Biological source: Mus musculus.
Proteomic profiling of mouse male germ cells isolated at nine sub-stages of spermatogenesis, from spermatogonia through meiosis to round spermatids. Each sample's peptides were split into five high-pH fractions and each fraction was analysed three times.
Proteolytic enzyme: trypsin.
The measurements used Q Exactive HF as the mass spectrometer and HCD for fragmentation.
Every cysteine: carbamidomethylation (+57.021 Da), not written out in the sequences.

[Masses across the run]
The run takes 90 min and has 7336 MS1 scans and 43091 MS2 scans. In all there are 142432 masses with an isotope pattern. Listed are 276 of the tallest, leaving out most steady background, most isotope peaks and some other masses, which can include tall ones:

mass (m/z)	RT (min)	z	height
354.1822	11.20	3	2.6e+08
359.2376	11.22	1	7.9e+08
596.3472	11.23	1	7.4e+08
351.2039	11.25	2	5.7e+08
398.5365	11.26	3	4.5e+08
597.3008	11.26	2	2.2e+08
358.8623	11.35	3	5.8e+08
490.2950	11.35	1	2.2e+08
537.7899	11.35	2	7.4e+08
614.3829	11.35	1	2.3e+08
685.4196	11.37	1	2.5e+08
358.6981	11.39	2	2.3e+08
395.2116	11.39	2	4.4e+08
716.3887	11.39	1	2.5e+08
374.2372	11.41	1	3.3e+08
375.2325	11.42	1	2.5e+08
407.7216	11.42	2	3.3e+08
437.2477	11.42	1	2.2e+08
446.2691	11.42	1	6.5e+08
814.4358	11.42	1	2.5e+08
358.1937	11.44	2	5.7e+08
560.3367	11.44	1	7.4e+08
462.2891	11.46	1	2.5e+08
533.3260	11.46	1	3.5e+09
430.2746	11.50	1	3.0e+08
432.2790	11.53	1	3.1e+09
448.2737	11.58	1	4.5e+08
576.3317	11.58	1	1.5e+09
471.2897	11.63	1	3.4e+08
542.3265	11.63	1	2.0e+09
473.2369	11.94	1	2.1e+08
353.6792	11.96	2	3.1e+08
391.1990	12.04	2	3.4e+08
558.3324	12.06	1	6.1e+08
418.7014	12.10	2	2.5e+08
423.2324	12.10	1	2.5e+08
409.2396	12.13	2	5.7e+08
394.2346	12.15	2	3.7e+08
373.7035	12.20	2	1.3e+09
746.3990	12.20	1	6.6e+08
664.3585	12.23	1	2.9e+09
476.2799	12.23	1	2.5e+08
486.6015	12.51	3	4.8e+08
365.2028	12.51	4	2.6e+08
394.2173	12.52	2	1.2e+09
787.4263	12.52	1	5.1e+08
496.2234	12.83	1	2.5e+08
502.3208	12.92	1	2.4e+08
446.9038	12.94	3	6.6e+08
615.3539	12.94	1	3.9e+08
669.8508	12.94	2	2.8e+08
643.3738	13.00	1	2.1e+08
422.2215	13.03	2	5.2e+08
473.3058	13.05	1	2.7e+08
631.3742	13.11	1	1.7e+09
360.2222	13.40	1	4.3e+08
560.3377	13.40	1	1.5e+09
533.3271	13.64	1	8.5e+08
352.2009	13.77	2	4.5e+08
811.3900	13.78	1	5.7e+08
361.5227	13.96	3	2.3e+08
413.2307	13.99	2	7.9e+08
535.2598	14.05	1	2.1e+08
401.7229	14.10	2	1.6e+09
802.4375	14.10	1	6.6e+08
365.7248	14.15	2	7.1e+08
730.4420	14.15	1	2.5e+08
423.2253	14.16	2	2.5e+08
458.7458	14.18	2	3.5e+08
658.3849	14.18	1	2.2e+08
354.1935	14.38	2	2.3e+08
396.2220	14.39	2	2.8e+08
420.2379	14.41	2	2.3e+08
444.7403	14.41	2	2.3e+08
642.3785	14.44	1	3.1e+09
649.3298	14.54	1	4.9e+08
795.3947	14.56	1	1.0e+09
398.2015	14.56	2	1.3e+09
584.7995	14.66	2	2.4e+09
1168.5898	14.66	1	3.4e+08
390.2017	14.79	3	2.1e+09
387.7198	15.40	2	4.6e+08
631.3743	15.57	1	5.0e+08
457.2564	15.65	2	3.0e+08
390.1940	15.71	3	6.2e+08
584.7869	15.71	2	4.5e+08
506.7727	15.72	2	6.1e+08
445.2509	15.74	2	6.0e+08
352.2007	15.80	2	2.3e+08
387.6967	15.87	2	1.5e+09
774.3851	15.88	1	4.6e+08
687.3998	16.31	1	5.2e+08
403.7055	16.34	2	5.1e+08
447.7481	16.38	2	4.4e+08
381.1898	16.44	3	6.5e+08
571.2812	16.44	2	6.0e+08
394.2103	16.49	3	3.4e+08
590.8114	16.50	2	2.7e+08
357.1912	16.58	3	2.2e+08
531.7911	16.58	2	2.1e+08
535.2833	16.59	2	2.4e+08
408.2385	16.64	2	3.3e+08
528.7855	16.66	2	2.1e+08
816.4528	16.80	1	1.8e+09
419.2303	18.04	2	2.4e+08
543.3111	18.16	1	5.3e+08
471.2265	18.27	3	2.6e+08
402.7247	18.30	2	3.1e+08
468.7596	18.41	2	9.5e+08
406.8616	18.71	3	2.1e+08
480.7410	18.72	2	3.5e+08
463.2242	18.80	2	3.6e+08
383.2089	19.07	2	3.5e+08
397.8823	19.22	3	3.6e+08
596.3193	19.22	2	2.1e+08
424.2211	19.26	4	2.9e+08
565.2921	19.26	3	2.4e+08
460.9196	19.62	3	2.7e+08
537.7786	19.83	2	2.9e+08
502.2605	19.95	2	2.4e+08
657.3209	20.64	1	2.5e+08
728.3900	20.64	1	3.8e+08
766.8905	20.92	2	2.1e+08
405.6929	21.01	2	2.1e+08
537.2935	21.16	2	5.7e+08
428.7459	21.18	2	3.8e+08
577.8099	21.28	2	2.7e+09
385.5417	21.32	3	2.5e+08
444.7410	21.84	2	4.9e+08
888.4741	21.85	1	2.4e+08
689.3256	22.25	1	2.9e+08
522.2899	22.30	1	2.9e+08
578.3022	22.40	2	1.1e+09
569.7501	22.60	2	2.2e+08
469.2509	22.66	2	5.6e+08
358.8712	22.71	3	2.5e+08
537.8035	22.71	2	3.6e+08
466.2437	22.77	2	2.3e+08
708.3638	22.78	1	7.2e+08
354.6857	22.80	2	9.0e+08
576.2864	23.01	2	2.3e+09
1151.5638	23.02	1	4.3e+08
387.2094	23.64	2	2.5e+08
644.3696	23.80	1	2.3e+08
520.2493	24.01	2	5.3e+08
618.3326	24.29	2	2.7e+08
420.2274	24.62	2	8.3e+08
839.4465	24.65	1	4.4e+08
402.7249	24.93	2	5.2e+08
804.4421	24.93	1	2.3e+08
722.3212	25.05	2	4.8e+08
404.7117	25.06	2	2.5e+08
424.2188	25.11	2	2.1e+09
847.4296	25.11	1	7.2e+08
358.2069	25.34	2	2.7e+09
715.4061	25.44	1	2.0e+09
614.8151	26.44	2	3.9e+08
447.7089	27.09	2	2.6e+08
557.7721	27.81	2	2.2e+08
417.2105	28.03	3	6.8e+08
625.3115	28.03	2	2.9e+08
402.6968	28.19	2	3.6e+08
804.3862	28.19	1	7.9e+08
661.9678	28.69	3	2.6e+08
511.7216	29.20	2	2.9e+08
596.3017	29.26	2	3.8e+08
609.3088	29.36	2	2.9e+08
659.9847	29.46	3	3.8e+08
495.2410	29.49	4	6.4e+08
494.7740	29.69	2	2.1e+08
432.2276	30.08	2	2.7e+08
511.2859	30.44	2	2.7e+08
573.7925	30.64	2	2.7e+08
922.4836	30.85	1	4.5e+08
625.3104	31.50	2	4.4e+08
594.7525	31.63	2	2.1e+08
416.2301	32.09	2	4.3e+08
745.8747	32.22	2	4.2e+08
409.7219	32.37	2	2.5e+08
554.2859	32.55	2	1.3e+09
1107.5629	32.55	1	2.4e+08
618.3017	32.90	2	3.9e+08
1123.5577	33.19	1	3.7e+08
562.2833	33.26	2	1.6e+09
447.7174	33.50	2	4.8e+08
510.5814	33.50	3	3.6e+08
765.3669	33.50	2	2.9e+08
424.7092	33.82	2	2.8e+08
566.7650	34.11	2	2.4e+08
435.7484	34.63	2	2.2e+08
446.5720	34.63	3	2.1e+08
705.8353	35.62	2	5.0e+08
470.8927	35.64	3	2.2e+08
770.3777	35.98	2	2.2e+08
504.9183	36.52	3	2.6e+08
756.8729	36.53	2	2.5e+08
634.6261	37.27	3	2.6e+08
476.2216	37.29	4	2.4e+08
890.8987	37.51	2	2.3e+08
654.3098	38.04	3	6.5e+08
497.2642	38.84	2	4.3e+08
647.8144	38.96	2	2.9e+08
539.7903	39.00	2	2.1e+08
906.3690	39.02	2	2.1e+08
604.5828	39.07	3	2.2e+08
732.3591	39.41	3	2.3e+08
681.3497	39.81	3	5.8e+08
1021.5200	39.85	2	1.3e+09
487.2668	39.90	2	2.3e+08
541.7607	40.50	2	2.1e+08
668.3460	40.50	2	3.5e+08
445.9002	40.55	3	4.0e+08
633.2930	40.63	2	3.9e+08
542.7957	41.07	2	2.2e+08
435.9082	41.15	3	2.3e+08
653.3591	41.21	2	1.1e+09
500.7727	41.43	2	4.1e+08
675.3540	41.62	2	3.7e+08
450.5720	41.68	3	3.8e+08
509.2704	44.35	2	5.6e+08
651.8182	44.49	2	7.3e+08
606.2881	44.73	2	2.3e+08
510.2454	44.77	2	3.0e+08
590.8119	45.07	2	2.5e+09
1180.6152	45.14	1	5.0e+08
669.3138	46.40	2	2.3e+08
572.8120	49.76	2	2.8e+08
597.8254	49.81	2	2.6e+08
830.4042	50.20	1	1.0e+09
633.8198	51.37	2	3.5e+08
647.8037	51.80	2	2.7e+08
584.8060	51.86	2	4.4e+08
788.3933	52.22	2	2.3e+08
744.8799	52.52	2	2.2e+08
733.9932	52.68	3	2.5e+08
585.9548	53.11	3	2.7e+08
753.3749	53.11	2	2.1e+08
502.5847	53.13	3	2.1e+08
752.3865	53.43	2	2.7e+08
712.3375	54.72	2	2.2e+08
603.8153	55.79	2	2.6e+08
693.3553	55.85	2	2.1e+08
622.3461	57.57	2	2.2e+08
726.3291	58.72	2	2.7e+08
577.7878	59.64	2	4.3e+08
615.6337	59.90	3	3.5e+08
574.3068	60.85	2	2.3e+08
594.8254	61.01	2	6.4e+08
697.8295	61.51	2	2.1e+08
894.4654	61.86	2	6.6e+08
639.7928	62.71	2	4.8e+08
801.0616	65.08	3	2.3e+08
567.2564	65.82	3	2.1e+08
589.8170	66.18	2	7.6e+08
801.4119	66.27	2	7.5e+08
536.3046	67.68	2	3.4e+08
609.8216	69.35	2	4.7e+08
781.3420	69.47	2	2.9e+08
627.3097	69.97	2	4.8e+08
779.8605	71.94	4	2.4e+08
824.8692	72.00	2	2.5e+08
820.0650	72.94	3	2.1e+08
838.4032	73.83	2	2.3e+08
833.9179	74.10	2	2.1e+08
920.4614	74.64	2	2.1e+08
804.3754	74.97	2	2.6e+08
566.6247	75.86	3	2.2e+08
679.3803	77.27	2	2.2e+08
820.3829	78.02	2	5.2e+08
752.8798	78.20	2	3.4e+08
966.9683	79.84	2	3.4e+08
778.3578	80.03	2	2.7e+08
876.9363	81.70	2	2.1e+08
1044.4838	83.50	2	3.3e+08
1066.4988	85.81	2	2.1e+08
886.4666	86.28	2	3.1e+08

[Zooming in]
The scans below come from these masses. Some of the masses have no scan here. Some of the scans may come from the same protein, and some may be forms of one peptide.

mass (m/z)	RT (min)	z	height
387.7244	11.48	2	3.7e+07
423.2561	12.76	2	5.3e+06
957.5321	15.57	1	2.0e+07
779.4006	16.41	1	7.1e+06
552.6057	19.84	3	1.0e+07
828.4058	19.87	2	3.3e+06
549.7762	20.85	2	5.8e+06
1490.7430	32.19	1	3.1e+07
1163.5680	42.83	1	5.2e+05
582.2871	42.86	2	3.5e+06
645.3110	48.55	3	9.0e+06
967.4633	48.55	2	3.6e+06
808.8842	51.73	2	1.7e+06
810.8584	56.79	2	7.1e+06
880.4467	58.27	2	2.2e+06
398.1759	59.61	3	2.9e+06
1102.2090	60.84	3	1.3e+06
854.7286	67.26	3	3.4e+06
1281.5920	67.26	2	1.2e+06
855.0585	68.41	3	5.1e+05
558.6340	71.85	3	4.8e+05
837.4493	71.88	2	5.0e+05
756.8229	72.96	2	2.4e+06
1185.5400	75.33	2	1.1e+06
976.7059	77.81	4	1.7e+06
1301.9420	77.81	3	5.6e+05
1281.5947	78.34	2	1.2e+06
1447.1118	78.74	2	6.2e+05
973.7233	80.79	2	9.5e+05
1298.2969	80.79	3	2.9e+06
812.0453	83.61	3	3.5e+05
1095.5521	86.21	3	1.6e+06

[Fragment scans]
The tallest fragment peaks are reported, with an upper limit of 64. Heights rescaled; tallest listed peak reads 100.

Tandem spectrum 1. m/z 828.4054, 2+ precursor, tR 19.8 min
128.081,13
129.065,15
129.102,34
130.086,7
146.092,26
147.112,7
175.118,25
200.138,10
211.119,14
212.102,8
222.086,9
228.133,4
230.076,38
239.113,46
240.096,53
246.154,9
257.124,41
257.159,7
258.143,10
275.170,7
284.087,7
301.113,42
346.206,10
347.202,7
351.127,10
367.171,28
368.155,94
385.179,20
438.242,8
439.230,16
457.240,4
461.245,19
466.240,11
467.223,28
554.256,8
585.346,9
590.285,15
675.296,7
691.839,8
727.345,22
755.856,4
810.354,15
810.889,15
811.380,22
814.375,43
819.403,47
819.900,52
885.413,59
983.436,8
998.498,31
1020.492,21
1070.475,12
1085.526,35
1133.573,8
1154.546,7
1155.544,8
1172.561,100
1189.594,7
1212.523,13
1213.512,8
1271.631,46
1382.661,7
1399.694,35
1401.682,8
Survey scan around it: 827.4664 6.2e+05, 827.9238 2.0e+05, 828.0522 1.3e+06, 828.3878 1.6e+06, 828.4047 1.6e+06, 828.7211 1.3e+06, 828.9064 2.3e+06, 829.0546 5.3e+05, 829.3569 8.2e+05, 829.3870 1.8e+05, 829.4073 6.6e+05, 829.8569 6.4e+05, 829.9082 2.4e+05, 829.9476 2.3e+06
Sequence: QQQVSSLASHENTAR
Confidence in the match: very high
Protein: Inactive serine/threonine-protein kinase TEX14 (Tex14, Q7M6U3)
Identified fragments: 175.118 = y1; 246.154 = y2; 347.202 = y3; 461.245 = y4; 590.285 = y5; 727.345 = y6; 814.375 = y7; 885.413 = y8; 998.498 = y9; 1085.526 = y10; 1172.561 = y11; 1271.631 = y12; 1399.694 = y13; 257.124 = b2; 385.179 = b3; 1154.546 = y11-H2O; 1155.544 = y11-NH3; 1382.661 = y13-NH3; 691.839 = y13-NH3^2; 755.856 = y14-NH3^2; 239.113 = b2-H2O; 240.096 = b2-NH3; 367.171 = b3-H2O; 368.155 = b3-NH3; 466.240 = b4-H2O; 467.223 = b4-NH3; 554.256 = b5-NH3; 819.403 = precursor-H2O^2; 819.900 = precursor-NH3^2; 200.138 = int(QV-CO); 228.133 = int(QV)

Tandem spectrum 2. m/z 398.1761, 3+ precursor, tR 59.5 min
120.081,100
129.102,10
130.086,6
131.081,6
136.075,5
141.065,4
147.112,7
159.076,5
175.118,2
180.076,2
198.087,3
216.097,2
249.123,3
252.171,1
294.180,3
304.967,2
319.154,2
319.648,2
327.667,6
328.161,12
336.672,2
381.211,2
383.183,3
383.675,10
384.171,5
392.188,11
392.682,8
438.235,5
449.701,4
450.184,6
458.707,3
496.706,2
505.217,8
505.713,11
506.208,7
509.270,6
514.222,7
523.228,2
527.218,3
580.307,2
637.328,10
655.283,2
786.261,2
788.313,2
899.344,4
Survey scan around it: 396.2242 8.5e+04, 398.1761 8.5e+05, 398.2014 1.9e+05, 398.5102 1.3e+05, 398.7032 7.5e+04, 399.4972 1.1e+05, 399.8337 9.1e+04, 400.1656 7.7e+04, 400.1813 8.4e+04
Sequence: unidentified
Several fragments fit a peptide of similar m/z: GTGAAGSFK, charge 2, m/z 398.20; its peaks: 147.112 = y1; 159.076 = b2; 216.097 = b3; 294.180 = y2; 381.211 = y3; 438.235 = y4; 509.270 = y5; 580.307 = y6; 637.328 = y7

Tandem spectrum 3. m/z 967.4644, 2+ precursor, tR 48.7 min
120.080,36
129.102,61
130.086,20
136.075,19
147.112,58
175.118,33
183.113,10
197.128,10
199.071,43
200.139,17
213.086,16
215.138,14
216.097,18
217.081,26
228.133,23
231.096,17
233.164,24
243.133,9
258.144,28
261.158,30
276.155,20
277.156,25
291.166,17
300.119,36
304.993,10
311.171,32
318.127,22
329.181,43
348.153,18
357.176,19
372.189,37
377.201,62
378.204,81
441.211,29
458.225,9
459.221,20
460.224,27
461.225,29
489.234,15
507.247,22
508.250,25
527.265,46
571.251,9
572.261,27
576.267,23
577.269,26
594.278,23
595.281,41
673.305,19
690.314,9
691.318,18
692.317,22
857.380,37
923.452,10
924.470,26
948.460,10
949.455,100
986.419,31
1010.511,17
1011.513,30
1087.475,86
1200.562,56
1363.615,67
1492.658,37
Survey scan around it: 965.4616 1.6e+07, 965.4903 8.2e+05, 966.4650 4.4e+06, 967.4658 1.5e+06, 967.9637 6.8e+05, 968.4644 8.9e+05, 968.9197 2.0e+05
Sequence: LTNLEYLTESQDSGAHR
Confidence in the match: very high
Protein: Inactive serine/threonine-protein kinase TEX14 (Tex14, Q7M6U3)
Identified fragments: 175.118 = y1; 527.265 = y5; 857.380 = y8; 986.419 = y9; 1087.475 = y10; 1200.562 = y11; 1363.615 = y12; 1492.658 = y13; 215.138 = b2; 329.181 = b3; 673.305 = y12-H2O^2; 197.128 = b2-H2O; 311.171 = b3-H2O; 216.097 = int(SGA); 300.119 = int(TES-H2O); 318.127 = int(TES); 357.176 = int(NLE); 458.225 = int(TNLE); 136.075 = imm Y

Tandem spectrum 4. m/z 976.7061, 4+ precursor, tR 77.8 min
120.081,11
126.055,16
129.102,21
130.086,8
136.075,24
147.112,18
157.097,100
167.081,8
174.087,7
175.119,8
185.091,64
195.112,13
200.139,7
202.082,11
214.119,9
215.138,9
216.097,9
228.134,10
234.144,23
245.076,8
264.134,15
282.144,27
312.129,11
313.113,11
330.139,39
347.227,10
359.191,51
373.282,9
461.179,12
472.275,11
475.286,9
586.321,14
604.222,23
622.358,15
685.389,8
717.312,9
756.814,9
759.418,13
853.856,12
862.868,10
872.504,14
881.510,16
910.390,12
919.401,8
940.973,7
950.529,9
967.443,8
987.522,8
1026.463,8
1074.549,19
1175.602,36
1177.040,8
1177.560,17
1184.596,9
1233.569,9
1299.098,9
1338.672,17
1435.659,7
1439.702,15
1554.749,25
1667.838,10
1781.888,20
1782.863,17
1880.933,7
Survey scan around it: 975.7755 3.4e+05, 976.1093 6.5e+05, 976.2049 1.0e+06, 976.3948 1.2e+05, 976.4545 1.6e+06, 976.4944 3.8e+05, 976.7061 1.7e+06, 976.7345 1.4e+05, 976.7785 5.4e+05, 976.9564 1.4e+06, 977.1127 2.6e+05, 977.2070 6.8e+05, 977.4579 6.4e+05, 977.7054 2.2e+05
Sequence: SPPPPEEEAKDEEEDQTLVNLDTYTSDLHFQISK at M+2
Confidence in the match: very high
Protein: Heterogeneous nuclear ribonucleoprotein U-like protein 2 (Hnrnpul2, Q00PI9)
Identified fragments: 147.112 = y1; 234.144 = y2; 347.227 = y3; 475.286 = y4; 622.358 = y5; 759.418 = y6; 872.504 = y7; 987.522 = y8; 1074.549 = y9; 1175.602 = y10; 1338.672 = y11; 1439.702 = y12; 1554.749 = y13; 1667.838 = y14; 1781.888 = y15; 1880.933 = y16; 940.973 = y16^2; 185.091 = b2; 282.144 = b3; 1177.560 = b11; 129.102 = y1-H2O; 130.086 = y1-NH3; 167.081 = b2-H2O; 264.134 = b3-H2O; 157.097 = a2; 195.112 = int(PP); 200.139 = int(AK); 214.119 = int(VN); 215.138 = int(TL); 228.134 = int(NL); 245.076 = int(DE); 120.081 = imm F; 136.075 = imm Y

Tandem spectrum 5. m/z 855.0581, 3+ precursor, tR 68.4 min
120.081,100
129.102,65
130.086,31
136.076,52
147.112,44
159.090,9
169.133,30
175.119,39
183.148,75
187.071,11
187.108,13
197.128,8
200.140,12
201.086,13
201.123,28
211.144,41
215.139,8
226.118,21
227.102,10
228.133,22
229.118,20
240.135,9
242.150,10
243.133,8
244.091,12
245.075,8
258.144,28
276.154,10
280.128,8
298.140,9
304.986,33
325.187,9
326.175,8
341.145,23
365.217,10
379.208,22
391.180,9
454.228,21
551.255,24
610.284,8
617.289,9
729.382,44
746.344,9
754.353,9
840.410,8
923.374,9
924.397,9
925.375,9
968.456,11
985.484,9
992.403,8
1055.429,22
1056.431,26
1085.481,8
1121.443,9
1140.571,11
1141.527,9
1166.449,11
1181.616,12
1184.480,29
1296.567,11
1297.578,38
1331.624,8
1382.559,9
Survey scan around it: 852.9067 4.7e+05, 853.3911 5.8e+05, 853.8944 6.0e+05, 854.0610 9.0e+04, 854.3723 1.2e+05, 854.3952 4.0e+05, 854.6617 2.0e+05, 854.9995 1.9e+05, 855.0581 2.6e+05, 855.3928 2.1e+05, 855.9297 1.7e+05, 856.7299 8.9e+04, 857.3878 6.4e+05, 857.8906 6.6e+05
Sequence: DMEKLDEMEFNPVQQPQLN[Deamidated]EK
Confidence in the match: high
Protein: WW domain-binding protein 11 (Wbp11, Q923D5)
Identified fragments: 147.112 = y1; 276.154 = y2; 391.180 = y3; 729.382 = y6; 985.484 = y8; 1181.616 = y10; 617.289 = b5; 992.403 = b8; 1121.443 = b9; 1382.559 = b11; 129.102 = y1-H2O; 130.086 = y1-NH3; 258.144 = y2-H2O; 840.410 = y7-NH3; 968.456 = y8-NH3; 325.187 = int(PVQ); 454.228 = int(PQLN[Deamidated]); 120.081 = imm F

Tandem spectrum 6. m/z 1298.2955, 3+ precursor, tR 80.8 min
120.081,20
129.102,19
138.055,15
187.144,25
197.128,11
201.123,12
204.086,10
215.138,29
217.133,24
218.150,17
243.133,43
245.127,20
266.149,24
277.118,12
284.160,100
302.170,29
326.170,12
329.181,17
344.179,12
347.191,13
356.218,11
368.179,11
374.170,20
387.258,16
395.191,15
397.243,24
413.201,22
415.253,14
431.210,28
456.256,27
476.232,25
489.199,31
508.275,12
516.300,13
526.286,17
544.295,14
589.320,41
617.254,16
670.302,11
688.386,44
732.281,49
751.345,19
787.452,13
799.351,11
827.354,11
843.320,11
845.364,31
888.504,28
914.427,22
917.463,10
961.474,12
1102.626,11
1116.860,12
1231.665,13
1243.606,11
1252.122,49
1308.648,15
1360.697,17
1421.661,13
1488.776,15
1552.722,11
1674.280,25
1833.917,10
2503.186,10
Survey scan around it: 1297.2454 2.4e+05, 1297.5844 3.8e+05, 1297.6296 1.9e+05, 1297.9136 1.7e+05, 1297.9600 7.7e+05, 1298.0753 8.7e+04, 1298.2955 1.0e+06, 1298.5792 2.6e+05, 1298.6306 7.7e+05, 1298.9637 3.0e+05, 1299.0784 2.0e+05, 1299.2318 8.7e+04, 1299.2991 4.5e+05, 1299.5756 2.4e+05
Sequence: LSTLEPFEDQDLPTNELDESEKEETITVVLEEAK at M+2
Confidence in the match: very high
Protein: Protein LTV1 homolog (Ltv1, Q6NSQ7)
Identified fragments: 218.150 = y2; 347.191 = y3; 476.232 = y4; 589.320 = y5; 688.386 = y6; 787.452 = y7; 888.504 = y8; 1102.626 = y10; 1231.665 = y11; 1360.697 = y12; 1833.917 = y16; 2503.186 = y22; 1252.122 = y22^2; 1308.648 = y23^2; 1674.280 = y29^2; 201.123 = b2; 302.170 = b3; 415.253 = b4; 544.295 = b5; 917.463 = b8; 1552.722 = b27^2; 129.102 = y1-H2O; 329.181 = y3-H2O; 1243.606 = y22-NH3^2; 284.160 = b3-H2O; 397.243 = b4-H2O; 526.286 = b5-H2O; 387.258 = a4; 516.300 = a5; 187.144 = int(TL-CO); 197.128 = int(TL-H2O); 215.138 = int(TL); 217.133 = int(PF-CO); 243.133 = int(LE); 245.127 = int(PF); 277.118 = int(FE); 326.170 = int(DLP); 344.179 = int(TLE); 374.170 = int(EPF); 431.210 = int(STLE); 489.199 = int(PFED); 617.254 = int(PFEDQ); 670.302 = int(PTNELD); 732.281 = int(PFEDQD); 120.081 = imm F

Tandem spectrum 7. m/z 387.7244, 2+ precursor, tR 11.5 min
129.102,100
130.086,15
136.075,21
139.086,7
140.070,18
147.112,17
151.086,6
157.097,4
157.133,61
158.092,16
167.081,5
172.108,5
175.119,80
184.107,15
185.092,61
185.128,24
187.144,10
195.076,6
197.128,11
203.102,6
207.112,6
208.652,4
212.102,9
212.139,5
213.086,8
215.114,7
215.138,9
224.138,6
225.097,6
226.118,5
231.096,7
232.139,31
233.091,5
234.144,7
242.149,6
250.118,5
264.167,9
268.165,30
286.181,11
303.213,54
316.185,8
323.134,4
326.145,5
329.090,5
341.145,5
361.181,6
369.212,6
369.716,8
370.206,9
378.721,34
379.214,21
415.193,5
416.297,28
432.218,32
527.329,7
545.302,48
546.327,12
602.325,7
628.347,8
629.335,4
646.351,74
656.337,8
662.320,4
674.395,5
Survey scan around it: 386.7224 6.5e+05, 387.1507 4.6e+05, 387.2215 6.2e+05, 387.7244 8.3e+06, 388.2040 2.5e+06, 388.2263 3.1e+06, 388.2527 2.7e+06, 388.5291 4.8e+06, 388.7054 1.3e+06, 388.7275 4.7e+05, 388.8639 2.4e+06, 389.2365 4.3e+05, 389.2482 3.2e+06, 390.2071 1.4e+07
Sequence: KTIAEGR
Confidence in the match: very high
Protein: Signal recognition particle 19 kDa protein (Srp19, Q9D104)
Identified fragments: 175.119 = y1; 232.139 = y2; 361.181 = y3; 432.218 = y4; 545.302 = y5; 646.351 = y6; 158.092 = y1-NH3; 215.114 = y2-NH3; 415.193 = y4-NH3; 212.139 = b2-H2O; 378.721 = precursor-H2O^2; 379.214 = precursor-NH3^2

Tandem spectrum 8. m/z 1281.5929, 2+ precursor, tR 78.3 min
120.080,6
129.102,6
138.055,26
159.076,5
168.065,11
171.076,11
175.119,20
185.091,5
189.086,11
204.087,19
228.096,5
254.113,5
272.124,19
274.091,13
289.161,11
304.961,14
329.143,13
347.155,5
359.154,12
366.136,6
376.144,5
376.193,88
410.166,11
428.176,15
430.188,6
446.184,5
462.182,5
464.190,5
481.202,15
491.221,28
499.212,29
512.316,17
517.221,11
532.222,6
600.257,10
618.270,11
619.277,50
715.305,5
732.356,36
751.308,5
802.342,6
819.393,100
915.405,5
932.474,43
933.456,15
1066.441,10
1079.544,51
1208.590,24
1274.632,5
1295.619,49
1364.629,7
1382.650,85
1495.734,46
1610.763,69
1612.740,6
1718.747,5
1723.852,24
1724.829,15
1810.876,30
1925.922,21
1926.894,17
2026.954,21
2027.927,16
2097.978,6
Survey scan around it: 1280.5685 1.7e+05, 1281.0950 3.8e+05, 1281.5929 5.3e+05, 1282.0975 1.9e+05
Sequence: no confident match

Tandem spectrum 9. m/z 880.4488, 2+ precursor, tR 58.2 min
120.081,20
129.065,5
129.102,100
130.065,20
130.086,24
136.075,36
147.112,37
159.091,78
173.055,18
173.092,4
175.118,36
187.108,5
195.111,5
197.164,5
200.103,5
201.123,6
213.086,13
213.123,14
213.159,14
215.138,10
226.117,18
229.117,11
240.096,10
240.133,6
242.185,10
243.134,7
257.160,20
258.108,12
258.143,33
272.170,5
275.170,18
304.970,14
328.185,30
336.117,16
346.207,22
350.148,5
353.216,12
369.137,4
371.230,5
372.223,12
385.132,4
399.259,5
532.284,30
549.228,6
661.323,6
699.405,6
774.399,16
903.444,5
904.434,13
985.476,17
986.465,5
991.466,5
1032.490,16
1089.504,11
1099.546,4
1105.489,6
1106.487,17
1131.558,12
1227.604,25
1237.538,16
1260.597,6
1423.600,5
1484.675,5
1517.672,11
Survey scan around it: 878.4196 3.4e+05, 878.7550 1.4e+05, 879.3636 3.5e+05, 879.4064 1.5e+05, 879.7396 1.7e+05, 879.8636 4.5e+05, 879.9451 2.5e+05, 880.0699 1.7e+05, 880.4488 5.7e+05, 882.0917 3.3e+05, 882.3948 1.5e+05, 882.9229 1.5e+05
Sequence: KLEQEVEELEWAQK at M+1
Confidence in the match: very high
Protein: Inactive serine/threonine-protein kinase TEX14 (Tex14, Q7M6U3)
Identified fragments: 147.112 = y1; 275.170 = y2; 346.207 = y3; 532.284 = y4; 661.323 = y5; 774.399 = y6; 903.444 = y7; 1032.490 = y8; 1131.558 = y9; 1260.597 = y10; 242.185 = b2; 371.230 = b3; 985.476 = b8; 1227.604 = b10; 129.102 = y1-H2O; 130.086 = y1-NH3; 257.160 = y2-H2O; 258.143 = y2-NH3; 353.216 = b3-H2O; 159.091 = imm W

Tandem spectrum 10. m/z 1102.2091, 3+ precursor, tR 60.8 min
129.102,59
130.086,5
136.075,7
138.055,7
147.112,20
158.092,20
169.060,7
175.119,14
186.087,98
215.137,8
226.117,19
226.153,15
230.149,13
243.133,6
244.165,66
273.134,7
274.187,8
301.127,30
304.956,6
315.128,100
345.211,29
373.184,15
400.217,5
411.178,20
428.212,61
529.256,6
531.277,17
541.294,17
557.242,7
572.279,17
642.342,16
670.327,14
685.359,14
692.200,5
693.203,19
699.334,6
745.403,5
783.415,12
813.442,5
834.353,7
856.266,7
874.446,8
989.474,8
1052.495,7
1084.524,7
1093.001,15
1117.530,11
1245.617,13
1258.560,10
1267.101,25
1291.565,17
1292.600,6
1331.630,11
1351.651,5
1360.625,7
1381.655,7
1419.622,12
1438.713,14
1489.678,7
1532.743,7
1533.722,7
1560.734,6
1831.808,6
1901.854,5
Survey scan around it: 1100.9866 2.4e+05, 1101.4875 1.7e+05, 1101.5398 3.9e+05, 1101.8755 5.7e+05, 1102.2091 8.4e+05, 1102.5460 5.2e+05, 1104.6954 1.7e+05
Sequence: NAEILTKPQFQAIQCAEDKQDETLGETPK at M+2
Confidence in the match: very high
Protein: Inactive serine/threonine-protein kinase TEX14 (Tex14, Q7M6U3)
Identified fragments: 147.112 = y1; 244.165 = y2; 345.211 = y3; 531.277 = y5; 745.403 = y7; 874.446 = y8; 989.474 = y9; 1117.530 = y10; 1245.617 = y11; 1560.734 = y14; 1267.101 = y22^2; 1381.655 = y24^2; 186.087 = b2; 315.128 = b3; 428.212 = b4; 541.294 = b5; 642.342 = b6; 129.102 = y1-H2O; 130.086 = y1-NH3; 226.153 = y2-H2O; 1831.808 = y16-NH3; 169.060 = b2-NH3; 783.415 = b14-NH3^2; 158.092 = a2; 400.217 = a4; 215.137 = int(LT); 226.117 = int(PQ); 230.149 = int(TK); 243.133 = int(EI); 373.184 = int(PQF); 572.279 = int(PQFQA); 685.359 = int(PQFQAI)

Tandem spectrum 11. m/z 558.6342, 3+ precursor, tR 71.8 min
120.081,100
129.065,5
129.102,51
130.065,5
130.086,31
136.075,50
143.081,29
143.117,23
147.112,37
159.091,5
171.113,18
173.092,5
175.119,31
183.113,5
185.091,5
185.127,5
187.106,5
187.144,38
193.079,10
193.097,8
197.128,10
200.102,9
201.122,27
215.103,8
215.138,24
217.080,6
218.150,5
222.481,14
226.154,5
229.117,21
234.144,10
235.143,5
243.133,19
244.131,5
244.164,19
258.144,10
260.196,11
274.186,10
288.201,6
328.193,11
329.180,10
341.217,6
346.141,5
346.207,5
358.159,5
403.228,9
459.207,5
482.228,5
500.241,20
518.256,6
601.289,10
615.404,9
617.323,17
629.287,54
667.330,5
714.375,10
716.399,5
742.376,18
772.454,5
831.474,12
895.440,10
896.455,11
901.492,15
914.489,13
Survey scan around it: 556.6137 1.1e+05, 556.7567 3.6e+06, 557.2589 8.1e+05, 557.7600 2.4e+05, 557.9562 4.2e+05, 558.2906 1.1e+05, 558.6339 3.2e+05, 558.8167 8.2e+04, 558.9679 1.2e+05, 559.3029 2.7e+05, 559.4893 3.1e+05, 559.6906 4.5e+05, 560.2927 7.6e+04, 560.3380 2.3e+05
Sequence: ERVDELTTDLEILK
Confidence in the match: very high
Protein: Dynactin subunit 1 (Dctn1, O08788)
Identified fragments: 147.112 = y1; 260.196 = y2; 187.144 = y3^2; 615.404 = y5; 831.474 = y7; 500.241 = b4; 629.287 = b5; 742.376 = b6; 129.102 = y1-H2O; 130.086 = y1-NH3; 482.228 = b4-H2O; 601.289 = a5; 714.375 = a6; 358.159 = int(DEL); 459.207 = int(DELT)

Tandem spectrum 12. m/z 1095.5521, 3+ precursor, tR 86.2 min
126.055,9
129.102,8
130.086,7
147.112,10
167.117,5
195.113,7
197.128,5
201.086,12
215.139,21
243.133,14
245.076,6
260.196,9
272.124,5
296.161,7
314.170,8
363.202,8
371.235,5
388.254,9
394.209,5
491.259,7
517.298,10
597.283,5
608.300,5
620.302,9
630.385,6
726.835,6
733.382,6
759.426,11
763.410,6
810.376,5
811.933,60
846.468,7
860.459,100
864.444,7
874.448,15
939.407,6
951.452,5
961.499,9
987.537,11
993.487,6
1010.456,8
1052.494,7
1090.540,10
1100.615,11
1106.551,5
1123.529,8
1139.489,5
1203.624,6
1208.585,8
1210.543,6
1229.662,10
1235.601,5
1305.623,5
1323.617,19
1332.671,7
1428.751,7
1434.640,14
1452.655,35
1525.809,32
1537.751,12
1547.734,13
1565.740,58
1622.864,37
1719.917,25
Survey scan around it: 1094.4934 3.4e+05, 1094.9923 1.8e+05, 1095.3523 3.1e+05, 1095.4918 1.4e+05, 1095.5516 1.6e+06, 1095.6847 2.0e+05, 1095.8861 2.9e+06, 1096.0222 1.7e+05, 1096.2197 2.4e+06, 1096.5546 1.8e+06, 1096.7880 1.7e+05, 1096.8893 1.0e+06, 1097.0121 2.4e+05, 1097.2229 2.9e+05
Sequence: ELAEATSQQHLDELPPPAQELLDEIEQLK
Confidence in the match: very high
Protein: Inactive serine/threonine-protein kinase TEX14 (Tex14, Q7M6U3)
Identified fragments: 147.112 = y1; 260.196 = y2; 388.254 = y3; 517.298 = y4; 630.385 = y5; 759.426 = y6; 874.448 = y7; 987.537 = y8; 1100.615 = y9; 1229.662 = y10; 1428.751 = y12; 1525.809 = y13; 763.410 = y13^2; 1622.864 = y14; 811.933 = y14^2; 1719.917 = y15; 860.459 = y15^2; 243.133 = b2; 314.170 = b3; 1208.585 = b11; 1323.617 = b12; 1452.655 = b13; 726.835 = b13^2; 1565.740 = b14; 129.102 = y1-H2O; 130.086 = y1-NH3; 296.161 = b3-H2O; 597.283 = b6-H2O; 1434.640 = b13-H2O; 1547.734 = b14-H2O; 215.139 = a2; 1537.751 = a14; 167.117 = int(PP-CO); 195.113 = int(PP); 201.086 = int(AE); 245.076 = int(DE); 272.124 = int(AEA); 363.202 = int(PPPA); 394.209 = int(PPAQ); 491.259 = int(PPPAQ); 620.302 = int(PPPAQE)

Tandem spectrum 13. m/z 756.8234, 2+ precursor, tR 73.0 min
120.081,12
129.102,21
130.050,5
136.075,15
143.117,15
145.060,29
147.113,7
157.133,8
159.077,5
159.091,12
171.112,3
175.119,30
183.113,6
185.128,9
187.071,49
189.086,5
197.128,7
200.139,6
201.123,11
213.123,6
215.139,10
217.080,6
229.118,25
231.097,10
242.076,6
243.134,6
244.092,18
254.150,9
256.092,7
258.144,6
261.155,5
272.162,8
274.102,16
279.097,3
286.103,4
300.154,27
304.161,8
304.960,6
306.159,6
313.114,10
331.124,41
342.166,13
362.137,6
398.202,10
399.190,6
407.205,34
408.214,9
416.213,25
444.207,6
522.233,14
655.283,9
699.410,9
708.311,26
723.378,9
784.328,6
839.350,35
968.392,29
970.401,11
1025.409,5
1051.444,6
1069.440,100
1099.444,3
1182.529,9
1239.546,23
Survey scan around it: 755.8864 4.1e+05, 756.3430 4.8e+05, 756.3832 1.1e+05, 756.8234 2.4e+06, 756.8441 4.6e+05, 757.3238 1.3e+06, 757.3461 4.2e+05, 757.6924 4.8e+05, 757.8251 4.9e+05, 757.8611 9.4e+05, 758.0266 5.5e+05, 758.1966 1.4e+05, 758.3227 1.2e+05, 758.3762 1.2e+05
Sequence: SGEGITEMWDTMR
Confidence in the match: very high
Protein: Methylmalonic aciduria type A homolog, mitochondrial (Mmaa, Q8C7H1)
Identified fragments: 175.119 = y1; 306.159 = y2; 407.205 = y3; 522.233 = y4; 708.311 = y5; 839.350 = y6; 968.392 = y7; 1069.440 = y8; 1182.529 = y9; 1239.546 = y10; 145.060 = b2; 274.102 = b3; 331.124 = b4; 444.207 = b5; 256.092 = b3-H2O; 313.114 = b4-H2O; 416.213 = a5; 143.117 = int(GI-CO); 159.077 = int(GE-CO); 171.112 = int(GI); 187.071 = int(GE); 189.086 = int(DT-CO); 197.128 = int(IT-H2O); 215.139 = int(IT); 217.080 = int(DT); 231.097 = int(TE); 244.092 = int(GEG); 254.150 = int(GIT-H2O); 272.162 = int(GIT); 300.154 = int(EGI); 362.137 = int(TEM); 159.091 = imm W

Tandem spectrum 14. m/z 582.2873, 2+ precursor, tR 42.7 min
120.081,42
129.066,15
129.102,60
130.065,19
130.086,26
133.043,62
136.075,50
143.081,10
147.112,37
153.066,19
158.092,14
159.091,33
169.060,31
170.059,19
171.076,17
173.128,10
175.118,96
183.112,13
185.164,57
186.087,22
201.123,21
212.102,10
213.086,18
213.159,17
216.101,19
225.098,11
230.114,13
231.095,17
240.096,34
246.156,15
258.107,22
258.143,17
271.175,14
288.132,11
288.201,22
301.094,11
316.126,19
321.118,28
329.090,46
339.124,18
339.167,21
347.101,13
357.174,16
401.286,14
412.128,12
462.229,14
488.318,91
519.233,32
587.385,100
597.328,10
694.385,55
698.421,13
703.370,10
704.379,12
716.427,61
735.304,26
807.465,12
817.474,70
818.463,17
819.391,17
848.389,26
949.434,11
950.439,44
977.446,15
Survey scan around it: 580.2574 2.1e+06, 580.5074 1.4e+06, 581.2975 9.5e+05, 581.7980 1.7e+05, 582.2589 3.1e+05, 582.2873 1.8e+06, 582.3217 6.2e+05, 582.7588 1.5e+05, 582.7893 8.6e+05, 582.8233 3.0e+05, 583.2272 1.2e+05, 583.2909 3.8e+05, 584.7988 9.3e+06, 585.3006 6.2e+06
Sequence: EGCTEVSLLR
Confidence in the match: very high
Protein: Heterogeneous nuclear ribonucleoprotein U-like protein 2 (Hnrnpul2, Q00PI9)
Identified fragments: 175.118 = y1; 288.201 = y2; 401.286 = y3; 488.318 = y4; 587.385 = y5; 716.427 = y6; 817.474 = y7; 347.101 = b3; 158.092 = y1-NH3; 271.175 = y2-NH3; 698.421 = y6-H2O; 169.060 = b2-H2O; 329.090 = b3-H2O; 133.043 = imm C(cam)

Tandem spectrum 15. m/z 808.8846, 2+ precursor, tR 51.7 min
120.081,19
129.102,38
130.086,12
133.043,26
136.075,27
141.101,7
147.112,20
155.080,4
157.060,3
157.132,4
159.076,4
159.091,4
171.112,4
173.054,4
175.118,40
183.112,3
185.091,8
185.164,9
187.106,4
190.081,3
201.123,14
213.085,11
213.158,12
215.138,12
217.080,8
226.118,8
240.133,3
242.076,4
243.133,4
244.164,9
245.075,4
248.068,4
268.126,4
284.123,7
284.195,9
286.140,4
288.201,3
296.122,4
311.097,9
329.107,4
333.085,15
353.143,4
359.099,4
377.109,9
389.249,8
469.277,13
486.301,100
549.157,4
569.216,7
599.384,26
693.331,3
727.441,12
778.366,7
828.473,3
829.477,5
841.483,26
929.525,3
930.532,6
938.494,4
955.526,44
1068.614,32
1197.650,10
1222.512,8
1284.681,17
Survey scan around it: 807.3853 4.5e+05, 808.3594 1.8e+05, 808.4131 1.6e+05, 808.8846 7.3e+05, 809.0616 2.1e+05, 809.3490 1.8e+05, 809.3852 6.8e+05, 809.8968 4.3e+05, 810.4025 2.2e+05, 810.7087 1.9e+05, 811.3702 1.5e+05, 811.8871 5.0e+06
Sequence: GDCSELNNQLPTLR
Confidence in the match: very high
Protein: Inactive serine/threonine-protein kinase TEX14 (Tex14, Q7M6U3)
Identified fragments: 175.118 = y1; 288.201 = y2; 389.249 = y3; 486.301 = y4; 599.384 = y5; 727.441 = y6; 841.483 = y7; 955.526 = y8; 1068.614 = y9; 1197.650 = y10; 1284.681 = y11; 173.054 = b2; 333.085 = b3; 549.157 = b5; 469.277 = y4-NH3; 938.494 = y8-NH3; 215.138 = int(TL); 217.080 = int(SE); 243.133 = int(EL); 248.068 = int(CS); 359.099 = int(CSE-H2O); 377.109 = int(CSE); 133.043 = imm C(cam)

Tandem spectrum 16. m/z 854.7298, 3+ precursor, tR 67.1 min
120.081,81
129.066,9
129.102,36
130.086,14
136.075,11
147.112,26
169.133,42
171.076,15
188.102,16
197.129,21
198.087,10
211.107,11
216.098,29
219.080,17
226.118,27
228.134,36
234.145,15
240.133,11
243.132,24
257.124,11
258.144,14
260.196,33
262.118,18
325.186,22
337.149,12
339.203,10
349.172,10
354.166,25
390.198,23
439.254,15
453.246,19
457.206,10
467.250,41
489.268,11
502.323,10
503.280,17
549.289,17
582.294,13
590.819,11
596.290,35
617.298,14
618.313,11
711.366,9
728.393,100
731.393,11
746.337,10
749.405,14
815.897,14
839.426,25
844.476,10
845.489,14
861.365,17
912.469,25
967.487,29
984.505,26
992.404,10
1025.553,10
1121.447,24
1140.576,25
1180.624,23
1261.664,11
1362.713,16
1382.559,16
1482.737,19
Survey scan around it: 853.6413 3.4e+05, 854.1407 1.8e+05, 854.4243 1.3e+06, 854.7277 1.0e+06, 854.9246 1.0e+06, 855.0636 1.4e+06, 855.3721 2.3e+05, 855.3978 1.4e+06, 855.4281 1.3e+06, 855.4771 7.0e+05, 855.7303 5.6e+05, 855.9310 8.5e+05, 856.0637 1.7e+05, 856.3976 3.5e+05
Against scan 5, the neutral mass is about 0.98 Da lighter. The peaks in common include that scan's b5, b8, b9, b11 and y1. Moved by the same mass: scan 5's y3 to 390.198, y6 to 728.393, y8 to 984.505, y10 to 1180.624.
Sequence: DMEKLDEMEFNPVQQPQLNEK
Confidence in the match: very high
Protein: WW domain-binding protein 11 (Wbp11, Q923D5)
Identified fragments: 147.112 = y1; 390.198 = y3; 503.280 = y4; 728.393 = y6; 984.505 = y8; 1180.624 = y10; 590.819 = y10^2; 617.298 = b5; 861.365 = b7; 992.404 = b8; 1121.447 = b9; 1382.559 = b11; 129.102 = y1-H2O; 130.086 = y1-NH3; 258.144 = y2-H2O; 711.366 = y6-NH3; 839.426 = y7-NH3; 967.487 = y8-NH3; 219.080 = a2; 325.186 = int(PVQ); 339.203 = int(PQL); 453.246 = int(PVQQ); 120.081 = imm F
Likely also present: VQNDIDIYSLTVDSK, charge 2, m/z 855.43; its peaks: 228.134 = b2; 234.145 = y2; 349.172 = y3; 457.206 = b4; 549.289 = y5; 749.405 = y7; 912.469 = y8; 1025.553 = y9; 1140.576 = y10; 1482.737 = y13

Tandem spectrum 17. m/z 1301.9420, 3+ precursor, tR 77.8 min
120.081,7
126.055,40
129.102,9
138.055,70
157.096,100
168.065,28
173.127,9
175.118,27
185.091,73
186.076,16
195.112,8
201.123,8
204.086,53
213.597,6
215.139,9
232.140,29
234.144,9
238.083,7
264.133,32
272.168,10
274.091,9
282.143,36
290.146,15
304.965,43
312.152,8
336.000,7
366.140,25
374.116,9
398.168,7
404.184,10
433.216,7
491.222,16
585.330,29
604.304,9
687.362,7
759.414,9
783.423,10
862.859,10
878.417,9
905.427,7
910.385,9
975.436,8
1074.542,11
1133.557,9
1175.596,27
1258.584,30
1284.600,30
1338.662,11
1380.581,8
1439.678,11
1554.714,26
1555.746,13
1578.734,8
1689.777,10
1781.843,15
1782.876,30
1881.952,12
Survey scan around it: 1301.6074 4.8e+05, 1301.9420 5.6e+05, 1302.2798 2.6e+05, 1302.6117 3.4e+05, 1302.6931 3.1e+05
Sequence: SPPPPEEEAKDEEEDQTLVNLDTYTSDLHFQISK at M+2
Confidence in the match: high
Protein: Heterogeneous nuclear ribonucleoprotein U-like protein 2 (Hnrnpul2, Q00PI9)
Identified fragments: 234.144 = y2; 759.414 = y6; 1074.542 = y9; 1175.596 = y10; 1338.662 = y11; 1554.714 = y13; 1781.843 = y15; 185.091 = b2; 282.143 = b3; 129.102 = y1-H2O; 264.133 = b3-H2O; 157.096 = a2; 374.116 = int(DEE); 120.081 = imm F

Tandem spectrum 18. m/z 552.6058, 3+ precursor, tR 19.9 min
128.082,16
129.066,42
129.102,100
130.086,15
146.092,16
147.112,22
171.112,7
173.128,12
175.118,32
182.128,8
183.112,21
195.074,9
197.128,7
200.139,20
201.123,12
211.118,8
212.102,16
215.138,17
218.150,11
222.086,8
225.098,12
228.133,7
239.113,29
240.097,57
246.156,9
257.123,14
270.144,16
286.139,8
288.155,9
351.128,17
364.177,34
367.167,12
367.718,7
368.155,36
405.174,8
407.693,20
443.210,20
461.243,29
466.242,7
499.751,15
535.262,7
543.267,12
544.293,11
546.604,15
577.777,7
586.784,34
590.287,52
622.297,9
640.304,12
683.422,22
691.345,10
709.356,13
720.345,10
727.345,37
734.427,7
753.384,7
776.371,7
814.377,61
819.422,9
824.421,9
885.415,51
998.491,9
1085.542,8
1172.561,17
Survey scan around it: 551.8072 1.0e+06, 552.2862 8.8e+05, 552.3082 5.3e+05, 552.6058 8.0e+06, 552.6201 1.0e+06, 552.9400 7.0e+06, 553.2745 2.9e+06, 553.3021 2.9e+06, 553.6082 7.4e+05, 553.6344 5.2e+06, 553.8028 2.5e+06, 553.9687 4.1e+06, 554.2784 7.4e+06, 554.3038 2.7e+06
Same neutral mass as scan 1, at another charge and at about the same time. The peaks in common include scan 1's y2, y4, y5, y6, y7, y8, y9 and y11.
Sequence: QQQVSSLASHENTAR
Confidence in the match: very high
Protein: Inactive serine/threonine-protein kinase TEX14 (Tex14, Q7M6U3)
Identified fragments: 175.118 = y1; 246.156 = y2; 461.243 = y4; 590.287 = y5; 727.345 = y6; 364.177 = y6^2; 814.377 = y7; 407.693 = y7^2; 885.415 = y8; 443.210 = y8^2; 998.491 = y9; 499.751 = y9^2; 543.267 = y10^2; 1172.561 = y11; 586.784 = y11^2; 257.123 = b2; 577.777 = y11-H2O^2; 691.345 = y13-H2O^2; 239.113 = b2-H2O; 240.097 = b2-NH3; 367.167 = b3-H2O; 368.155 = b3-NH3; 466.242 = b4-H2O; 640.304 = b6-H2O; 753.384 = b7-H2O; 824.421 = b8-H2O; 546.604 = precursor-H2O^3; 173.128 = int(SL-CO); 183.112 = int(SL-H2O); 200.139 = int(QV-CO); 201.123 = int(SL); 225.098 = int(SH); 228.133 = int(QV); 270.144 = int(SSL-H2O); 288.155 = int(SSL)

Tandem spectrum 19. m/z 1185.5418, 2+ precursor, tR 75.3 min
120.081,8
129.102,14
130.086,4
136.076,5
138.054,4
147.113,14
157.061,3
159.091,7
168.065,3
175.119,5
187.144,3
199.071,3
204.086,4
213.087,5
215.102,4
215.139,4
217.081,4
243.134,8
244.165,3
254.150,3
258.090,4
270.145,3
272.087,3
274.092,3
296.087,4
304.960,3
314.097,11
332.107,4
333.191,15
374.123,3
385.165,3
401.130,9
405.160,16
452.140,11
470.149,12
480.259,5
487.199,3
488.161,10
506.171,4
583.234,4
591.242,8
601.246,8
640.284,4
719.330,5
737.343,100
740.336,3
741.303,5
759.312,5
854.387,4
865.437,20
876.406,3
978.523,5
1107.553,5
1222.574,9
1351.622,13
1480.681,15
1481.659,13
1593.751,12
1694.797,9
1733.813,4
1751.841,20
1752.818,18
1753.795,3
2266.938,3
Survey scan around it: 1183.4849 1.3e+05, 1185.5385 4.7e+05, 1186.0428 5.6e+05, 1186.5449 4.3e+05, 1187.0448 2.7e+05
Sequence: ESDSSLGTLEEDELKPCFWK
Confidence in the match: very high
Protein: Inactive serine/threonine-protein kinase TEX14 (Tex14, Q7M6U3)
Identified fragments: 147.113 = y1; 333.191 = y2; 480.259 = y3; 640.284 = y4; 737.343 = y5; 865.437 = y6; 978.523 = y7; 1107.553 = y8; 1222.574 = y9; 1351.622 = y10; 1480.681 = y11; 1593.751 = y12; 1694.797 = y13; 1751.841 = y14; 876.406 = y14^2; 217.081 = b2; 332.107 = b3; 506.171 = b5; 129.102 = y1-H2O; 130.086 = y1-NH3; 1733.813 = y14-H2O; 199.071 = b2-H2O; 314.097 = b3-H2O; 401.130 = b4-H2O; 488.161 = b5-H2O; 601.246 = b6-H2O; 759.312 = b8-H2O; 187.144 = int(TL-CO); 215.139 = int(TL); 243.134 = int(LE); 258.090 = int(PC); 405.160 = int(PCF); 487.199 = int(LEED); 120.081 = imm F; 159.091 = imm W

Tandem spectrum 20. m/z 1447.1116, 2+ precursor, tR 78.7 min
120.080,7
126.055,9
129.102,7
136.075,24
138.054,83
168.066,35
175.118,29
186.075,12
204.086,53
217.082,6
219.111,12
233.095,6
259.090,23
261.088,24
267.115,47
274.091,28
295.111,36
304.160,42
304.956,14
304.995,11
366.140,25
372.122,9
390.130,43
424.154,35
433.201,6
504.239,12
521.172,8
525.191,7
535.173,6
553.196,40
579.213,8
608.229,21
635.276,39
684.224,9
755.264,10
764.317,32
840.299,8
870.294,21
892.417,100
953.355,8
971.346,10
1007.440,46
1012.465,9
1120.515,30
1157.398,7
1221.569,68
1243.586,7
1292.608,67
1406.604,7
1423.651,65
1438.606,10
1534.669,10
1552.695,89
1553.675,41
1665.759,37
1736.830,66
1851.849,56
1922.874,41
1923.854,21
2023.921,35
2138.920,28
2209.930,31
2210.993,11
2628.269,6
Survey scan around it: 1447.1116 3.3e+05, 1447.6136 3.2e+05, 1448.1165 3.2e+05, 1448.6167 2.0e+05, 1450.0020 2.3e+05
Sequence: YMEEMADTADAIEMATLDKEMAEER
Confidence in the match: very high
Protein: Dynactin subunit 1 (Dctn1, O08788)
Identified fragments: 175.118 = y1; 304.160 = y2; 433.201 = y3; 504.239 = y4; 635.276 = y5; 764.317 = y6; 892.417 = y7; 1007.440 = y8; 1120.515 = y9; 1221.569 = y10; 1292.608 = y11; 1423.651 = y12; 1552.695 = y13; 1665.759 = y14; 1736.830 = y15; 1851.849 = y16; 1922.874 = y17; 2023.921 = y18; 1012.465 = y18^2; 2138.920 = y19; 295.111 = b2; 424.154 = b3; 553.196 = b4; 684.224 = b5; 755.264 = b6; 870.294 = b7; 971.346 = b8; 1157.398 = b10; 1406.604 = y12-NH3; 1534.669 = y13-H2O; 535.173 = b4-H2O; 267.115 = a2; 1438.606 = precursor-NH3^2; 217.082 = int(DT); 233.095 = int(ME-CO); 259.090 = int(EE); 261.088 = int(ME); 372.122 = int(MEE-H2O); 390.130 = int(MEE); 521.172 = int(MEEM); 136.075 = imm Y

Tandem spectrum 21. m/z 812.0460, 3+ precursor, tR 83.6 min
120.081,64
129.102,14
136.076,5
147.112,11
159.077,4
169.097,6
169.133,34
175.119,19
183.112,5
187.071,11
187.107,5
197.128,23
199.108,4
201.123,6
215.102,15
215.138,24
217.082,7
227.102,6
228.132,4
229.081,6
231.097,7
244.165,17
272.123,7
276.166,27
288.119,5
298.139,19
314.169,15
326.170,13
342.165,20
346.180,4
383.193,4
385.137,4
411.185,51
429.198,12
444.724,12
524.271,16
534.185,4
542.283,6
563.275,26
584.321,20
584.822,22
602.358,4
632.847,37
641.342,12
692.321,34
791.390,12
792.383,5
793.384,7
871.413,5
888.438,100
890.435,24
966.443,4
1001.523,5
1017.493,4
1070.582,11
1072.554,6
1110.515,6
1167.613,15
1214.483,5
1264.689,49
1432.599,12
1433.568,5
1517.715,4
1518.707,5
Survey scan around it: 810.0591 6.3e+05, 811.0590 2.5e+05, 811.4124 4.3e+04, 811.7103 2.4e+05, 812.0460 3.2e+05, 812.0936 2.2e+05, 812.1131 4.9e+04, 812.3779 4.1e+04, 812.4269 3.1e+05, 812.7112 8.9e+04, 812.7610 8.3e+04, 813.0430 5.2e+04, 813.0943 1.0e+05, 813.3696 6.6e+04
Sequence: no reliable match

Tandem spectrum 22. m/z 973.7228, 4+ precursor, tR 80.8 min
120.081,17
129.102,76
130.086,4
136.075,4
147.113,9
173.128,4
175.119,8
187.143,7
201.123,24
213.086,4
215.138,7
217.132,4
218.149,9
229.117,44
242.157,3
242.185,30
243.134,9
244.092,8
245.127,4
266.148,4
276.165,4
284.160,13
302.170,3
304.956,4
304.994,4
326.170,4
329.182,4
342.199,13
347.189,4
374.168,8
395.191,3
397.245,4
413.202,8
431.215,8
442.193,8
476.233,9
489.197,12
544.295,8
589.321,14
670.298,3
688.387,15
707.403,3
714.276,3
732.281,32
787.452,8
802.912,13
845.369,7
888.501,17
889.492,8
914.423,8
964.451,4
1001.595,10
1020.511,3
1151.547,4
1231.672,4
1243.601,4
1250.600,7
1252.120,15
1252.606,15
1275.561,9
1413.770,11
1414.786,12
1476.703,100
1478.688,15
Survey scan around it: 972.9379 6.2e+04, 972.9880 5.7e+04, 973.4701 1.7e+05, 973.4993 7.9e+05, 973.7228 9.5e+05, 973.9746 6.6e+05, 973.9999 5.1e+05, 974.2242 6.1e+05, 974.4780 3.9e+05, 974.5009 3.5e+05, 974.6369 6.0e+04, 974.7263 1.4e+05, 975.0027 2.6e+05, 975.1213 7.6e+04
Sequence: LSTLEPFEDQDLPTNELDESEKEETITVVLEEAK at M+1
Confidence in the match: high
Protein: Protein LTV1 homolog (Ltv1, Q6NSQ7)
Identified fragments: 147.113 = y1; 218.149 = y2; 347.189 = y3; 476.233 = y4; 589.321 = y5; 688.387 = y6; 787.452 = y7; 888.501 = y8; 1001.595 = y9; 1231.672 = y11; 1252.120 = y22^2; 201.123 = b2; 302.170 = b3; 544.295 = b5; 1275.561 = b11; 129.102 = y1-H2O; 130.086 = y1-NH3; 329.182 = y3-H2O; 1243.601 = y22-NH3^2; 1478.688 = y26-H2O^2; 284.160 = b3-H2O; 397.245 = b4-H2O; 173.128 = a2; 326.170 = int(DLP); 342.199 = int(VLE); 374.168 = int(EPF); 431.215 = int(STLE); 442.193 = int(PTNE); 489.197 = int(PFED); 670.298 = int(PTNELD); 732.281 = int(PFEDQD); 120.081 = imm F

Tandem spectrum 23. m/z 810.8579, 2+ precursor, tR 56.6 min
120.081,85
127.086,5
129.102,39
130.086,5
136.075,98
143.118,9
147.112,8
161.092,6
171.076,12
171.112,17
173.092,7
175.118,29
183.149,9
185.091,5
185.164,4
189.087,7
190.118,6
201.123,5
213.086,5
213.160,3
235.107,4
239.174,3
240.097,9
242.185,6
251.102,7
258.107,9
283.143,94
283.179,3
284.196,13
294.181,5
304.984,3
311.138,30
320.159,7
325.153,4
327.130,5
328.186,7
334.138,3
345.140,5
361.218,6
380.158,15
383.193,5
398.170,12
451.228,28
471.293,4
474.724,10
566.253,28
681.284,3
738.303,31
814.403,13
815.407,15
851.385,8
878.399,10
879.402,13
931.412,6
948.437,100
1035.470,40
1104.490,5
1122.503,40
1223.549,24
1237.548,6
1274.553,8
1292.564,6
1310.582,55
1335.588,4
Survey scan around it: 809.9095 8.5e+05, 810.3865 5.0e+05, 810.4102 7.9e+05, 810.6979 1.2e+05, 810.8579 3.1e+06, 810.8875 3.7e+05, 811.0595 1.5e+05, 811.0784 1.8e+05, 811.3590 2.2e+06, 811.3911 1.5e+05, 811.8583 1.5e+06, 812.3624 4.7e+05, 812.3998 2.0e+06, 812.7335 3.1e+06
Sequence: FYSTSSPIGDDFER
Confidence in the match: very high
Protein: Inactive serine/threonine-protein kinase TEX14 (Tex14, Q7M6U3)
Identified fragments: 175.118 = y1; 451.228 = y3; 566.253 = y4; 681.284 = y5; 738.303 = y6; 851.385 = y7; 948.437 = y8; 474.724 = y8^2; 1035.470 = y9; 1122.503 = y10; 1223.549 = y11; 1310.582 = y12; 311.138 = b2; 398.170 = b3; 931.412 = y8-NH3; 1104.490 = y10-H2O; 1292.564 = y12-H2O; 380.158 = b3-H2O; 283.143 = a2; 143.118 = int(IG-CO); 161.092 = int(ST-CO); 171.076 = int(ST-H2O); 171.112 = int(IG); 185.091 = int(SP); 189.087 = int(ST); 251.102 = int(YS); 383.193 = int(PIGD); 120.081 = imm F; 136.075 = imm Y

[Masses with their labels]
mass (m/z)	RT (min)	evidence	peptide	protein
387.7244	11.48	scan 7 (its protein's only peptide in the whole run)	KTIAEGR	Srp19 (rests on one peptide)
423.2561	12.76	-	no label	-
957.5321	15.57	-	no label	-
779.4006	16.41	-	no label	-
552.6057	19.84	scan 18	QQQVSSLASHENTAR	Tex14
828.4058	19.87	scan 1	QQQVSSLASHENTAR	Tex14
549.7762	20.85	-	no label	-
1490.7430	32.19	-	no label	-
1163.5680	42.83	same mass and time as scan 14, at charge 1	EGCTEVSLLR	Hnrnpul2
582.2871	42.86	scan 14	EGCTEVSLLR	Hnrnpul2
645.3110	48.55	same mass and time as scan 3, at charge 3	LTNLEYLTESQDSGAHR	Tex14
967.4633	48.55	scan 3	LTNLEYLTESQDSGAHR	Tex14
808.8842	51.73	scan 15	GDCSELNNQLPTLR	Tex14
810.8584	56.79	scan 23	FYSTSSPIGDDFER	Tex14
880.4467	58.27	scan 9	KLEQEVEELEWAQK at M+1	Tex14
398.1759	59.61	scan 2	no label	-
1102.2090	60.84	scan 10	NAEILTKPQFQAIQCAEDKQDETLGETPK at M+2	Tex14
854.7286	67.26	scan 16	DMEKLDEMEFNPVQQPQLNEK	Wbp11
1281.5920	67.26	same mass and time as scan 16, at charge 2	DMEKLDEMEFNPVQQPQLNEK	Wbp11
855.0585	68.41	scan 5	DMEKLDEMEFNPVQQPQLN[Deamidated]EK	Wbp11
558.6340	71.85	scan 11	ERVDELTTDLEILK	Dctn1
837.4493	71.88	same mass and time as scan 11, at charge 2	ERVDELTTDLEILK	Dctn1
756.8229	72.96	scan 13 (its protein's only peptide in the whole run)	SGEGITEMWDTMR	Mmaa (rests on one peptide)
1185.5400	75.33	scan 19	ESDSSLGTLEEDELKPCFWK	Tex14
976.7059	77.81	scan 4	SPPPPEEEAKDEEEDQTLVNLDTYTSDLHFQISK at M+2	Hnrnpul2
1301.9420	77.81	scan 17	SPPPPEEEAKDEEEDQTLVNLDTYTSDLHFQISK at M+2	Hnrnpul2
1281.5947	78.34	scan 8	no label	-
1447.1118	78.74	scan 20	YMEEMADTADAIEMATLDKEMAEER	Dctn1
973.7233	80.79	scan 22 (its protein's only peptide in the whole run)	LSTLEPFEDQDLPTNELDESEKEETITVVLEEAK at M+1	Ltv1 (rests on one peptide)
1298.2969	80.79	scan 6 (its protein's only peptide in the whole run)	LSTLEPFEDQDLPTNELDESEKEETITVVLEEAK at M+2	Ltv1 (rests on one peptide)
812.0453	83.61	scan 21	no label	-
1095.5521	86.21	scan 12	ELAEATSQQHLDELPPPAQELLDEIEQLK	Tex14

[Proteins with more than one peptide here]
- Scans 1, 3, 9, 10, 12, 15, 18, 19 and 23: 8 peptides of Inactive serine/threonine-protein kinase TEX14 (Tex14, Q7M6U3). These scans cover residues 386-402, 752-765, 858-871, 1055-1068, 1093-1121, 1272-1315 and 1411-1430 of its 1450 residues.
- Scans 4, 14 and 17: 2 peptides of Heterogeneous nuclear ribonucleoprotein U-like protein 2 (Hnrnpul2, Q00PI9). These scans cover residues 226-259 and 304-313 of its 745 residues.
- Scans 11 and 20: 2 peptides of Dynactin subunit 1 (Dctn1, O08788). These scans cover residues 293-317 and 330-343 of its 1281 residues.